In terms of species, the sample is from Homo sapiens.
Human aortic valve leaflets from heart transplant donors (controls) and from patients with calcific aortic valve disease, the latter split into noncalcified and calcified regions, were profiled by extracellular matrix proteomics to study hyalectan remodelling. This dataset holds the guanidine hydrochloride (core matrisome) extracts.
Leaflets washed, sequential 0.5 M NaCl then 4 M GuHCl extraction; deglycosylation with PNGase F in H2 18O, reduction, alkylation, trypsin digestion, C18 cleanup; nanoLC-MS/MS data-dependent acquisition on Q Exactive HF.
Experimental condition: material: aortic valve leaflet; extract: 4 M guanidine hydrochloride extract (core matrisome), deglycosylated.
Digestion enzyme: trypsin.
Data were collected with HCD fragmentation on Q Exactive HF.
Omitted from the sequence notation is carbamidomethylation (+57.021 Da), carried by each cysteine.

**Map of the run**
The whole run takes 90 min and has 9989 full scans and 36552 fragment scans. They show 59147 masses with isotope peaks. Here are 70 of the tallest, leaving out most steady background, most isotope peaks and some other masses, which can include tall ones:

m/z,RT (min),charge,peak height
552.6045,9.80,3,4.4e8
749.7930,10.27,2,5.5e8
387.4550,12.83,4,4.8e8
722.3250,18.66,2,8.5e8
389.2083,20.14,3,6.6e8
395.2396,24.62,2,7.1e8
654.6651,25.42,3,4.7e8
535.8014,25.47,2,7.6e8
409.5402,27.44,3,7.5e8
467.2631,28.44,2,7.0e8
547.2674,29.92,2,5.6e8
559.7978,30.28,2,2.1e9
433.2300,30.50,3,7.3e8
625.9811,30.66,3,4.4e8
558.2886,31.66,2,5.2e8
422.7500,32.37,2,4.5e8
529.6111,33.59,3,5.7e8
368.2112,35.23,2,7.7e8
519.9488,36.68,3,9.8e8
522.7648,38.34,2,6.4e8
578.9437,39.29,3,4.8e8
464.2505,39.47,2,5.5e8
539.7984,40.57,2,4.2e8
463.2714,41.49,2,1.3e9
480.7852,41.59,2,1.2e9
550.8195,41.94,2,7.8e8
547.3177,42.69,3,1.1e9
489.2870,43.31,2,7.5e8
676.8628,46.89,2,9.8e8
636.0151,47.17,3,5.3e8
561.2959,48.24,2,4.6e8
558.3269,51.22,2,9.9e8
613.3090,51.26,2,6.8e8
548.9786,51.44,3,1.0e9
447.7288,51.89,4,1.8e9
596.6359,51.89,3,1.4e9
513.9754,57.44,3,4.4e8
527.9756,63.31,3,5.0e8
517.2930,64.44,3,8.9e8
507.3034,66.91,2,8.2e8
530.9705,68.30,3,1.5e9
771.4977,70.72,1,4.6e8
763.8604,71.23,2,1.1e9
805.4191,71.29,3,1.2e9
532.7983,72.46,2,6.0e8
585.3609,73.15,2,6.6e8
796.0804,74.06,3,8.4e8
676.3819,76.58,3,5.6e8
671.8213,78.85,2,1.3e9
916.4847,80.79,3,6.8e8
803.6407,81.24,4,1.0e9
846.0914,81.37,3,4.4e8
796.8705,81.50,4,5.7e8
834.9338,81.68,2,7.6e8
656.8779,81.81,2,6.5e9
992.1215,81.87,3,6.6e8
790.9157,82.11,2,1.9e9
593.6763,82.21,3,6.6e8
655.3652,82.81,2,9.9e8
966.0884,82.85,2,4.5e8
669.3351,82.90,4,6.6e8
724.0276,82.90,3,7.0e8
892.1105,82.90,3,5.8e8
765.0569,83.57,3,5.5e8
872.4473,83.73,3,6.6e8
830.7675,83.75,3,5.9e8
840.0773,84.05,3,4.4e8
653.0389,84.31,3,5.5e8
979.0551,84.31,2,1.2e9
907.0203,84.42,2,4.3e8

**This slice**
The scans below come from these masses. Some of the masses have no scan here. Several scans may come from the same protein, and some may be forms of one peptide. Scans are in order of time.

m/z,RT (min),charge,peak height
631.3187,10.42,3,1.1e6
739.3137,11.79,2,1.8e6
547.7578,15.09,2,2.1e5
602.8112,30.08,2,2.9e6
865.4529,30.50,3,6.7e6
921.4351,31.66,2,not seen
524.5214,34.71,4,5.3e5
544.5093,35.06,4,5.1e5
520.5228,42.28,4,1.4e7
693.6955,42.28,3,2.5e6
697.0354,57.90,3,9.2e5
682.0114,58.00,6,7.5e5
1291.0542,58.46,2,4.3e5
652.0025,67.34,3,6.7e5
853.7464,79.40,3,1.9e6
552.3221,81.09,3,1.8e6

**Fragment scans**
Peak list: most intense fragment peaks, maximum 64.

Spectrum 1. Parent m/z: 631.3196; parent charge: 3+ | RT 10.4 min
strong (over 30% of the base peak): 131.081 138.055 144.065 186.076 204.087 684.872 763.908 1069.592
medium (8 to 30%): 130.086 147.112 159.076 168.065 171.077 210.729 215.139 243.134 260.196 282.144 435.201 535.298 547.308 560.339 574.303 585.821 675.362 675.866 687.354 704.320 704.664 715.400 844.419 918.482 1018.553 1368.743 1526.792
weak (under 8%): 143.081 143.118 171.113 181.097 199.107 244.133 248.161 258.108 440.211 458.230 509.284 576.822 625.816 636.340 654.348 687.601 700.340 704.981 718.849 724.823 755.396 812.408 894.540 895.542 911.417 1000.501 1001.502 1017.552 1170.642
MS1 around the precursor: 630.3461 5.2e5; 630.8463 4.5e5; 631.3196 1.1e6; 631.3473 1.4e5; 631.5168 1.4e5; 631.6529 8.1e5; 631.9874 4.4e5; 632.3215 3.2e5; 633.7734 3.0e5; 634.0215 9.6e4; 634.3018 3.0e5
Likeliest peptide: SAPTTPKEPAPTTTK and O-linked sugar of composition HexNAc1Hex1 (+365.132 Da), position not fixed by the fragments
Posterior probability: 0.90
Also possible: none found
From: Proteoglycan 4 (PRG4, Q92954)
Ions assigned: 147.112 (y(1) +K) | 248.161 (y(2) +T) | 547.308 (y(5) +PTT) | 715.400 (y(7) +PA) | 1069.592 (y(10) +PKE) | 535.298 (y(10)++) | 1170.642 (y(11) +T) | 585.821 (y(11)++) | 636.340 (y(12)++ +T) | 1368.743 (y(13) +P) | 684.872 (y(13)++) | 159.076 (b(2) +SA) | 458.230 (b(5) +PTT) | 812.408 (b(8) +PKE) | 130.086 (y(1)-NH3) | 576.822 (y(11)-H2O++) | 675.866 (y(13)-H2O++) | 440.211 (b(5)-H2O) | 131.081 (a(2)) | 138.055 (ox HexNAc fragment) | 144.065 (ox HexNAc fragment) | 168.065 (ox HexNAc-2H2O) | 186.076 (ox HexNAc-H2O) | 204.087 (ox HexNAc) | 763.908 (Y0++) | 1526.792 (Y0) | 171.113 (int. PT-CO) | 181.097 (int. PT-H2O) | 199.107 (int. PT) | 654.348 (int. PTTPKE)

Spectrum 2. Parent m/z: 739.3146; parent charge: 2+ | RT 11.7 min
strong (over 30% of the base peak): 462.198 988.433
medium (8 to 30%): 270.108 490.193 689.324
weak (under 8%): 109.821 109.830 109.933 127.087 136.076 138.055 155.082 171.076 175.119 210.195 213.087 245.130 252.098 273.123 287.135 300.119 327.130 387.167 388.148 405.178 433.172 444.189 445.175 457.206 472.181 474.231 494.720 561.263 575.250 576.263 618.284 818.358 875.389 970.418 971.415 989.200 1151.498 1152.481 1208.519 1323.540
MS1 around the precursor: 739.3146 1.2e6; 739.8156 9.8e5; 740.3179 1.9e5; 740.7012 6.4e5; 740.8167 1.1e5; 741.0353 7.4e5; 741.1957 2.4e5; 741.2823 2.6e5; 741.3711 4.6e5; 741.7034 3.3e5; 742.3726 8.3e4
Likeliest peptide: GPDGYP(+15.99)GEAGSP(+15.99)GER
Posterior probability: 0.75
Also possible: none found
From: Collagen alpha-2(VI) chain (COL6A2, P12110), if the peptide is right
Ions assigned: 175.119 (y(1) +R) | 474.231 (y(4) +P(+15.99)GE) | 561.263 (y(5) +S) | 618.284 (y(6) +G) | 689.324 (y(7) +A) | 818.358 (y(8) +E) | 875.389 (y(9) +G) | 988.433 (y(10) +P(+15.99)) | 494.720 (y(10)++) | 1151.498 (y(11) +Y) | 1208.519 (y(12) +G) | 1323.540 (y(13) +D) | 155.082 (b(2) +GP) | 270.108 (b(3) +D) | 327.130 (b(4) +G) | 490.193 (b(5) +Y) | 287.135 (y(2)-NH3) | 457.206 (y(4)-NH3) | 970.418 (y(10)-H2O) | 971.415 (y(10)-NH3) | 252.098 (b(3)-H2O) | 472.181 (b(5)-H2O) | 127.087 (a(2)) | 462.198 (a(5)) | 171.076 (int. P(+15.99)G) | 213.087 (int. PD) | 300.119 (int. P(+15.99)GE) | 433.172 (int. PDGY) | 136.076 (immonium Y)

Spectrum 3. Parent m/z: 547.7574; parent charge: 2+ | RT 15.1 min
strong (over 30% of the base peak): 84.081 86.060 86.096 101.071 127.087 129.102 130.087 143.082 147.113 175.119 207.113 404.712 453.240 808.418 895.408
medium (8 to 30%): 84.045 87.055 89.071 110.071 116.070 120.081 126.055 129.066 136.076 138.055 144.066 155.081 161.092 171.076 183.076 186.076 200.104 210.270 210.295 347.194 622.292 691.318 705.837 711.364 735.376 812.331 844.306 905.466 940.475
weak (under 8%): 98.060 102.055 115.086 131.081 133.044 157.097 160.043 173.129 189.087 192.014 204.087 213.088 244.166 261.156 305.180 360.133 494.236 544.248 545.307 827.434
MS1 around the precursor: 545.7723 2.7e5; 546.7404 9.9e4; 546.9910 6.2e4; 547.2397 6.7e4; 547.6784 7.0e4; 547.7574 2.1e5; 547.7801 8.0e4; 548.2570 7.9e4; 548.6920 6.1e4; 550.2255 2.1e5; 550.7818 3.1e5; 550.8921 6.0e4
Likeliest peptide: AQCIQSMTR
Posterior probability: 0.85
Also possible: none found
From: Septin-4 (SEPTIN4, O43236)
Ions assigned: 175.119 (y(1) +R) | 494.236 (y(4) +SMT) | 622.292 (y(5) +Q) | 735.376 (y(6) +I) | 895.408 (y(7) +C) | 200.104 (b(2) +AQ) | 360.133 (b(3) +C) | 183.076 (b(2)-NH3) | 84.045 (immonium Q-NH3) | 86.096 (immonium L/I) | 101.071 (immonium Q) | 133.044 (immonium C(cam))

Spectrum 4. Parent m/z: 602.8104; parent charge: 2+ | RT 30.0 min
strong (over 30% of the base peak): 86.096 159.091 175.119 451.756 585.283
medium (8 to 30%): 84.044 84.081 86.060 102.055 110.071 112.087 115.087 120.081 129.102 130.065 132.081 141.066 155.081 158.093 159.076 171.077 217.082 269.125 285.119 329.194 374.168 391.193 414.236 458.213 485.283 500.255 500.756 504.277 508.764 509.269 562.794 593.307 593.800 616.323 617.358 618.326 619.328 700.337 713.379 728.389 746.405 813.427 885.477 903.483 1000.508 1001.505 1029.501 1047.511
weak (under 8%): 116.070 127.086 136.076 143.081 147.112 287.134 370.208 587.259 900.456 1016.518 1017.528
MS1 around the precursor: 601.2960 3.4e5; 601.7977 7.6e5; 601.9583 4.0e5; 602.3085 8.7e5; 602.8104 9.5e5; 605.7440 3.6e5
Likeliest peptide: WDRELISER via the M+1 peak
Posterior probability: 0.90
Also possible: none found
From: Hemopexin (HPX, P02790)
Ions assigned: 175.119 (y(1) +R) | 391.193 (y(3) +SE) | 504.277 (y(4) +I) | 617.358 (y(5) +L) | 746.405 (y(6) +E) | 451.756 (y(7)++ +R) | 1017.528 (y(8) +D) | 509.269 (y(8)++) | 458.213 (b(3) +WDR) | 587.259 (b(4) +E) | 700.337 (b(5) +L) | 813.427 (b(6) +I) | 900.456 (b(7) +S) | 1029.501 (b(8) +E) | 158.093 (y(1)-NH3) | 287.134 (y(2)-NH3) | 374.168 (y(3)-NH3) | 728.389 (y(6)-H2O) | 885.477 (y(7)-NH3) | 1000.508 (y(8)-NH3) | 500.756 (y(8)-NH3++) | 1001.505 (a(8)) | 593.307 (parent-H2O++) | 593.800 (parent-NH3++) | 217.082 (int. SE) | 84.044 (immonium E-H2O) | 86.096 (immonium L/I) | 102.055 (immonium E) | 112.087 (immonium R-NH3) | 159.091 (immonium W)

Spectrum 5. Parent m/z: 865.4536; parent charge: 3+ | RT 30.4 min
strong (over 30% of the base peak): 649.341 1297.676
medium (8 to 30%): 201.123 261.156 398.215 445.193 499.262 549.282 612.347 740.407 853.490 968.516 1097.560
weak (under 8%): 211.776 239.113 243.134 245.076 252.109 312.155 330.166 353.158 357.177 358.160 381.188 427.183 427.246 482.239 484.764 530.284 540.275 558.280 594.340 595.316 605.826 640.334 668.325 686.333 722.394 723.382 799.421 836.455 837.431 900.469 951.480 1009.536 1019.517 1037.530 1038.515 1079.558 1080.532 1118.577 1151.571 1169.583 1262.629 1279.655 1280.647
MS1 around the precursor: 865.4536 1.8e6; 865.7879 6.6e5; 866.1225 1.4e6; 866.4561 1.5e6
Likeliest peptide: PNKPGVYARVSRFVTWIEGMMR
Posterior probability: 0.35
Also possible: none found
Ions assigned: 1079.558 (y(18)++) | 1297.676 (parent++)

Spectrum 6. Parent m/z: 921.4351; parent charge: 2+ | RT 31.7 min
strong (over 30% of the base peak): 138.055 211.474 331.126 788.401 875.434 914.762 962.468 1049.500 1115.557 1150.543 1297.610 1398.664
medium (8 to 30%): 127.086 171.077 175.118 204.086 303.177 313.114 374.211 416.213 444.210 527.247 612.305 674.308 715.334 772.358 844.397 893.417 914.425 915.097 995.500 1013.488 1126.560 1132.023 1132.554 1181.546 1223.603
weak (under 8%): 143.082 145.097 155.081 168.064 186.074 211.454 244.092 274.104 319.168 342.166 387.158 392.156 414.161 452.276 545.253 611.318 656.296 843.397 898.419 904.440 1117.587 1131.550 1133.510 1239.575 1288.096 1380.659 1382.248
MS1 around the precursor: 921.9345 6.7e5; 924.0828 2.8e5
Likeliest peptide: SDAGLTFTSSSGQQTAQR
Posterior probability: 0.99
Also possible: none found
From: Complement C3 (C3, P01024)
Ions assigned: 175.118 (y(1) +R) | 303.177 (y(2) +Q) | 374.211 (y(3) +A) | 788.401 (y(7)) | 875.434 (y(8) +S) | 962.468 (y(9) +S) | 1049.500 (y(10) +S) | 1150.543 (y(11) +T) | 1297.610 (y(12) +F) | 1398.664 (y(13) +T) | 274.104 (b(3) +SDA) | 331.126 (b(4) +G) | 444.210 (b(5) +L) | 545.253 (b(6) +T) | 1133.510 (y(11)-NH3) | 1380.659 (y(13)-H2O) | 313.114 (b(4)-H2O) | 527.247 (b(6)-H2O) | 674.308 (b(7)-H2O) | 416.213 (a(5)) | 244.092 (int. DAG)

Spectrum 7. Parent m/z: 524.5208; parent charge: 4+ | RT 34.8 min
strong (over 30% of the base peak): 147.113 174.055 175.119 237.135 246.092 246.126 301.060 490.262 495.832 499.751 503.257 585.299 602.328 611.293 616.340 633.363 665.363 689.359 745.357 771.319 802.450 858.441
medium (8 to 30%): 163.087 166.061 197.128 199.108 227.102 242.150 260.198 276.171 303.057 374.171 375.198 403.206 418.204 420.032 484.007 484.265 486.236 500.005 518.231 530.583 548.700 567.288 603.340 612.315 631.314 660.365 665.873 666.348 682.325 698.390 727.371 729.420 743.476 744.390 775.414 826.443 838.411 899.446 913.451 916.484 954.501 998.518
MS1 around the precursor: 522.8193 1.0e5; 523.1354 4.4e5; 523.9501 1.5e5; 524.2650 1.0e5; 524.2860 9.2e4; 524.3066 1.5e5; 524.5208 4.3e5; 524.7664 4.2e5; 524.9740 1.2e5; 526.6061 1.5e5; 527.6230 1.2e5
Likeliest peptide: VPEARPNSM(+15.99)VVEHPEFLK
Posterior probability: 0.90
Also possible: none found
From: Gelsolin (GSN, P06396)
Ions assigned: 147.113 (y(1) +K) | 260.198 (y(2) +L) | 633.363 (y(5) +PEF) | 899.446 (y(7) +EH) | 998.518 (y(8) +V) | 666.348 (y(11)++ +SM(+15.99)V) | 499.751 (y(17)++++) | 197.128 (b(2) +VP) | 616.340 (y(5)-NH3) | 500.005 (y(17)++++ iso1)
Probably co-isolated: EGRLELQQLQAER, 3+, precursor 523.95. Ions: 175.119 (y(1)) | 375.198 (y(3)) | 503.257 (y(4)) | 585.299 (b(5)) | 826.443 (b(7)) | 954.501 (b(8))

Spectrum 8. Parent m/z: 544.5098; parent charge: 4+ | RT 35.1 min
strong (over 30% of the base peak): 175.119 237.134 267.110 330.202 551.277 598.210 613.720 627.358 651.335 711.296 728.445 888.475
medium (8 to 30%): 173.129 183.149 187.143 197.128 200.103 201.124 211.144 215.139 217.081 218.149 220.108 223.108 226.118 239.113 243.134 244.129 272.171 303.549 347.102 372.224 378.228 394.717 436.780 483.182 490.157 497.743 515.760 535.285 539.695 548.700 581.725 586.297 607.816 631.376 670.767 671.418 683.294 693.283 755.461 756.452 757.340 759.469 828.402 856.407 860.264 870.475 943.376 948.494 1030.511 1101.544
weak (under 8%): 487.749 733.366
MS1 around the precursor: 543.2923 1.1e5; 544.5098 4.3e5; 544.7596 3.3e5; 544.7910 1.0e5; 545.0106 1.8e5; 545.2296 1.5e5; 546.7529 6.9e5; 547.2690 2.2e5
Likeliest peptide: HESEN(+0.98)LYSIACDKPQQVR
Posterior probability: 0.99
Also possible: none found
From: Collagen alpha-2(VI) chain (COL6A2, P12110)
Ions assigned: 175.119 (y(1) +R) | 627.358 (y(5)) | 755.461 (y(6) +K) | 378.228 (y(6)++) | 870.475 (y(7) +D) | 1030.511 (y(8) +C) | 515.760 (y(8)++) | 1101.544 (y(9) +A) | 551.277 (y(9)++) | 607.816 (y(10)++ +I) | 651.335 (y(11)++ +S) | 267.110 (b(2) +HE) | 483.182 (b(4) +SE) | 598.210 (b(5) +N(+0.98)) | 711.296 (b(6) +L) | 693.283 (b(6)-H2O) | 943.376 (b(8)-H2O) | 239.113 (a(2)) | 683.294 (a(6)) | 347.102 (int. ACD)

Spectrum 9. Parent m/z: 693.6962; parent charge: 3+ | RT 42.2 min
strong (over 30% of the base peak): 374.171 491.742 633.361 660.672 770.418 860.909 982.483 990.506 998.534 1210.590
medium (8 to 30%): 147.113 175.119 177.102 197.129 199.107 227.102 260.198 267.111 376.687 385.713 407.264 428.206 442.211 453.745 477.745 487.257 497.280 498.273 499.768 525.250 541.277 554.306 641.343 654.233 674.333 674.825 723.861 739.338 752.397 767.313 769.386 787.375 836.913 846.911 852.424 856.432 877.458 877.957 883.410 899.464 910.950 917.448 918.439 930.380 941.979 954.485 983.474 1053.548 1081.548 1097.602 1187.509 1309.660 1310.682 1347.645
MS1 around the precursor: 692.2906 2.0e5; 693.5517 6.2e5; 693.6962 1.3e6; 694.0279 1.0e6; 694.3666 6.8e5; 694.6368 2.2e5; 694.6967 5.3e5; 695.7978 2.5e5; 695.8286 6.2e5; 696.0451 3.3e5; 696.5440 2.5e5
Relative to scan 7, this peptide measures about 15.99 Da lighter. Recurring here: scan 7's b(2), y(1), y(2), y(5), y(7) and y(8).
Likeliest peptide: VPEARPNSMVVEHPEFLK
Posterior probability: 0.99
Also possible: none found
From: Gelsolin (GSN, P06396)
Ions assigned: 147.113 (y(1) +K) | 260.198 (y(2) +L) | 407.264 (y(3) +F) | 633.361 (y(5) +PE) | 770.418 (y(6) +H) | 385.713 (y(6)++) | 899.464 (y(7) +E) | 998.534 (y(8) +V) | 499.768 (y(8)++) | 1097.602 (y(9) +V) | 877.458 (y(15)++) | 941.979 (y(16)++ +E) | 990.506 (y(17)++ +P) | 660.672 (y(17)+++) | 197.129 (b(2) +VP) | 982.483 (b(9)) | 491.742 (b(9)++) | 1081.548 (b(10) +V) | 541.277 (b(10)++) | 1309.660 (b(12) +VE) | 723.861 (b(13)++ +H) | 836.913 (b(15)++ +PE) | 954.485 (a(9)) | 1053.548 (a(10)) | 199.107 (int. PE-CO) | 227.102 (int. PE) | 267.111 (int. EH) | 374.171 (int. PEF) | 487.257 (int. PEFL) | 877.957 (y(15)++ iso1)

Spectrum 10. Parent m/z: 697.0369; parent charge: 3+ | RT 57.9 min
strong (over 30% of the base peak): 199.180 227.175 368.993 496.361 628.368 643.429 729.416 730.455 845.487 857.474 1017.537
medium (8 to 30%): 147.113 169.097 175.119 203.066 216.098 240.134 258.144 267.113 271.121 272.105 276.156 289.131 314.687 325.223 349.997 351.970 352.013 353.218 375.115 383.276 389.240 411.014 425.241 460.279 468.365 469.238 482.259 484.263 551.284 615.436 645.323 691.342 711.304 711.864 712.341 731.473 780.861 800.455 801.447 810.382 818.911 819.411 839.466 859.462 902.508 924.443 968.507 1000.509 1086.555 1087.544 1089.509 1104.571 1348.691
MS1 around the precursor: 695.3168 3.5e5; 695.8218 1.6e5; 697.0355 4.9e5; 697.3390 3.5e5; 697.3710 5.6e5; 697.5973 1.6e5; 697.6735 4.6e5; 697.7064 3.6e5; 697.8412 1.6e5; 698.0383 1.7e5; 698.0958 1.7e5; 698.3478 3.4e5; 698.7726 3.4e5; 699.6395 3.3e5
Likeliest peptide: RLLLFSDGN(+0.98)SQGATPAAIEK
Posterior probability: 0.99
Also possible: none found
From: Collagen alpha-1(VI) chain (COL6A1, P12109)
Ions assigned: 147.113 (y(1) +K) | 276.156 (y(2) +E) | 389.240 (y(3) +I) | 460.279 (y(4) +A) | 628.368 (y(6) +PA) | 314.687 (y(6)++) | 729.416 (y(7) +T) | 800.455 (y(8) +A) | 857.474 (y(9) +G) | 383.276 (b(3) +RLL) | 496.361 (b(4) +L) | 643.429 (b(5) +F) | 730.455 (b(6) +S) | 845.487 (b(7) +D) | 902.508 (b(8) +G) | 1017.537 (b(9) +N(+0.98)) | 1104.571 (b(10) +S) | 645.323 (b(12)++ +QG) | 258.144 (y(2)-H2O) | 839.466 (y(9)-H2O) | 968.507 (y(10)-NH3) | 484.263 (y(10)-H2O++) | 1000.509 (b(9)-NH3) | 1086.555 (b(10)-H2O) | 1087.544 (b(10)-NH3) | 468.365 (a(4)) | 615.436 (a(5)) | 169.097 (int. PA) | 199.180 (int. LL-CO) | 203.066 (int. SD) | 216.098 (int. SQ) | 227.175 (int. LL) | 240.134 (int. PAA) | 353.218 (int. PAAI) | 375.115 (int. SDGN(+0.98)) | 482.259 (int. PAAIE)

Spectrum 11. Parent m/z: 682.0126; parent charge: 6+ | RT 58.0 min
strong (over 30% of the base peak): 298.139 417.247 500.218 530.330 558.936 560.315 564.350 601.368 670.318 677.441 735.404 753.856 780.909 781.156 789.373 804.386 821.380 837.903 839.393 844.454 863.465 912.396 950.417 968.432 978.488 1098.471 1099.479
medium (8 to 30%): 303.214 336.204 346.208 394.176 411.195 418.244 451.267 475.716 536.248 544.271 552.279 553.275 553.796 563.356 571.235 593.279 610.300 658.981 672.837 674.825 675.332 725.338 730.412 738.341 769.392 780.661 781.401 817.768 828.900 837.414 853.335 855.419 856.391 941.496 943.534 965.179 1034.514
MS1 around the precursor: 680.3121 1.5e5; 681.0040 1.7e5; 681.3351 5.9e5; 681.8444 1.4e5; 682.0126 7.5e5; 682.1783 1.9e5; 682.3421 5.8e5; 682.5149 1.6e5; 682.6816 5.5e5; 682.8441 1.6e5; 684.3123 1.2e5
Likeliest peptide: VHVSEEGTEPEAMLQVLGPKPALPAGTEDTAKEDAAN(+0.98)RK
Posterior probability: 0.98
Also possible: none found
From: Gelsolin (GSN, P06396)
Ions assigned: 303.214 (y(2) +RK) | 418.244 (y(3) +N(+0.98)) | 560.315 (y(5) +AA) | 804.386 (y(7) +ED) | 610.300 (y(11)++) | 674.825 (y(12)++ +E) | 725.338 (y(13)++ +T) | 753.856 (y(14)++ +G) | 789.373 (y(15)++ +A) | 837.903 (y(16)++ +P) | 558.936 (y(16)+++) | 978.488 (y(19)++ +PAL) | 941.496 (y(27)+++) | 965.179 (y(28)+++ +A) | 336.204 (b(3) +VHV) | 552.279 (b(5) +SE) | 738.341 (b(7) +EG) | 839.393 (b(8) +T) | 968.432 (b(9) +E) | 544.271 (y(10)-NH3++) | 828.900 (y(16)-H2O++) | 821.380 (b(8)-H2O) | 411.195 (b(8)-H2O++) | 950.417 (b(9)-H2O) | 475.716 (b(9)-H2O++) | 298.139 (int. PEA) | 571.235 (int. PAGTED) | 675.332 (y(12)++ iso1)

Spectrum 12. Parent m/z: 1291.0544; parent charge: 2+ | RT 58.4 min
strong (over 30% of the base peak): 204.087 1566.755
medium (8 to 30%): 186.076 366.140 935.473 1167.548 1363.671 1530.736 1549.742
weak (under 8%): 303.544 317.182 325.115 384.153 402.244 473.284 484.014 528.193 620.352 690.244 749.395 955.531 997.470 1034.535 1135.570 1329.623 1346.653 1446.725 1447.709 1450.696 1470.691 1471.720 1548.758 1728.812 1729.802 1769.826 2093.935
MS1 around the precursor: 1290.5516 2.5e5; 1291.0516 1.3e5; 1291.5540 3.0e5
Likeliest peptide: N(+1216.42)NTVWEFANIR via the M+1 peak
Posterior probability: 0.90
Also possible: none found
From: Olfactomedin-like protein 1 (OLFML1, Q6UWY5)
Ions assigned: 402.244 (y(3) +NIR) | 473.284 (y(4) +A) | 620.352 (y(5) +F) | 749.395 (y(6) +E) | 935.473 (y(7) +W) | 1034.535 (y(8) +V) | 186.076 (ox HexNAc-H2O) | 204.087 (ox HexNAc) | 366.140 (ox HexHexNAc) | 528.193 (ox Hex2HexNAc) | 1363.671 (Y0) | 1566.755 (Y1) | 1769.826 (Y2) | 2093.935 (Y4)

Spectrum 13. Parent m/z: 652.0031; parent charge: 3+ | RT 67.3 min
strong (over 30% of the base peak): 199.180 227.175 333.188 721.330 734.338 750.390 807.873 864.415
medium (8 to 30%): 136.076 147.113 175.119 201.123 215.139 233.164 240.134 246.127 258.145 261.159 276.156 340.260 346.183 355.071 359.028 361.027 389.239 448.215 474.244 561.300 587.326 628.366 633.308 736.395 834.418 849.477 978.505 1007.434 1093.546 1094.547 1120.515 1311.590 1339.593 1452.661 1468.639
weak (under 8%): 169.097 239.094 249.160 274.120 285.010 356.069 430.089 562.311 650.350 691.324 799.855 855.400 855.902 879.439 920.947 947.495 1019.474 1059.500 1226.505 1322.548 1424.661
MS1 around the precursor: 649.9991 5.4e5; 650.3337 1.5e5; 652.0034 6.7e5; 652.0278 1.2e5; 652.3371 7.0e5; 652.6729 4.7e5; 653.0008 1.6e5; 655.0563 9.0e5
Likeliest peptide: no confident match

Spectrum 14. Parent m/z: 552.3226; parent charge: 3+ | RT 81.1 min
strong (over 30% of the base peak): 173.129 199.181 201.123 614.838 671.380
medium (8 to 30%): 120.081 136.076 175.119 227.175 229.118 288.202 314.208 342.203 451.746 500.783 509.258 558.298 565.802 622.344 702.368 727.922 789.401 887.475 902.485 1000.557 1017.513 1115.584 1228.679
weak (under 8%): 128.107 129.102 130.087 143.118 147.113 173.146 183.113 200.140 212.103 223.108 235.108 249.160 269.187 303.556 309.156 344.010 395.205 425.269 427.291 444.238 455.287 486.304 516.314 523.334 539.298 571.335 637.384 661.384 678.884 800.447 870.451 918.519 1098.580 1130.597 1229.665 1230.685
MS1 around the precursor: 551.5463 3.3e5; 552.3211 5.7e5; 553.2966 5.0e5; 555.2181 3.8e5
Likeliest peptide: GLVARALAIQNWVDK via the M+1 peak
Posterior probability: 0.25
Also possible: LSIIGEVLSRRHM(+15.99)K - 0.05
From: Cytoplasmic dynein 2 heavy chain 1 (DYNC2H1, Q8NCM8), if the peptide is right
Ions assigned, taking the likeliest candidate: 147.113 (y(1) +K) | 789.401 (y(6)) | 395.205 (y(6)++) | 902.485 (y(7) +I) | 451.746 (y(7)++) | 130.087 (y(1)-NH3) | 143.118 (a(2))

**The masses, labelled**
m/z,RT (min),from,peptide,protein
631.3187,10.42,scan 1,"SAPTTPKEPAPTTTK plus O-linked sugar of composition HexNAc1Hex1 (+365.132 Da), site not determined",PRG4
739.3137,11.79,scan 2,GPDGYP(+15.99)GEAGSP(+15.99)GER (uncertain),"COL6A2, if the peptide is right"
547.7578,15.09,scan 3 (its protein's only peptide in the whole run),AQCIQSMTR,SEPTIN4 (rests on one peptide)
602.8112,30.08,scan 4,WDRELISER via the M+1 peak,HPX
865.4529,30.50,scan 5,PNKPGVYARVSRFVTWIEGMMR (only a guess),-
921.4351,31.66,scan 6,SDAGLTFTSSSGQQTAQR,C3
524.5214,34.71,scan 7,VPEARPNSM(+15.99)VVEHPEFLK,GSN
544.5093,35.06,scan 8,HESEN(+0.98)LYSIACDKPQQVR,COL6A2
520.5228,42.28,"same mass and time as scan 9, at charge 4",VPEARPNSMVVEHPEFLK,GSN
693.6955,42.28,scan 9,VPEARPNSMVVEHPEFLK,GSN
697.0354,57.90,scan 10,RLLLFSDGN(+0.98)SQGATPAAIEK,COL6A1
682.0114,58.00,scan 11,VHVSEEGTEPEAMLQVLGPKPALPAGTEDTAKEDAAN(+0.98)RK,GSN
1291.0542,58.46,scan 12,N(+1216.42)NTVWEFANIR via the M+1 peak,OLFML1
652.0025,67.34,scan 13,no label,-
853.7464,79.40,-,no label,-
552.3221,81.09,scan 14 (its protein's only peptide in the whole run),GLVARALAIQNWVDK via the M+1 peak (only a guess),"DYNC2H1, if the peptide is right (rests on one peptide)"

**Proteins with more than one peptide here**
- Scans 7, 9 and 11: 2 peptides of Gelsolin (GSN, P06396). These scans cover residues 44-61 and 258-296 of its 782 residues.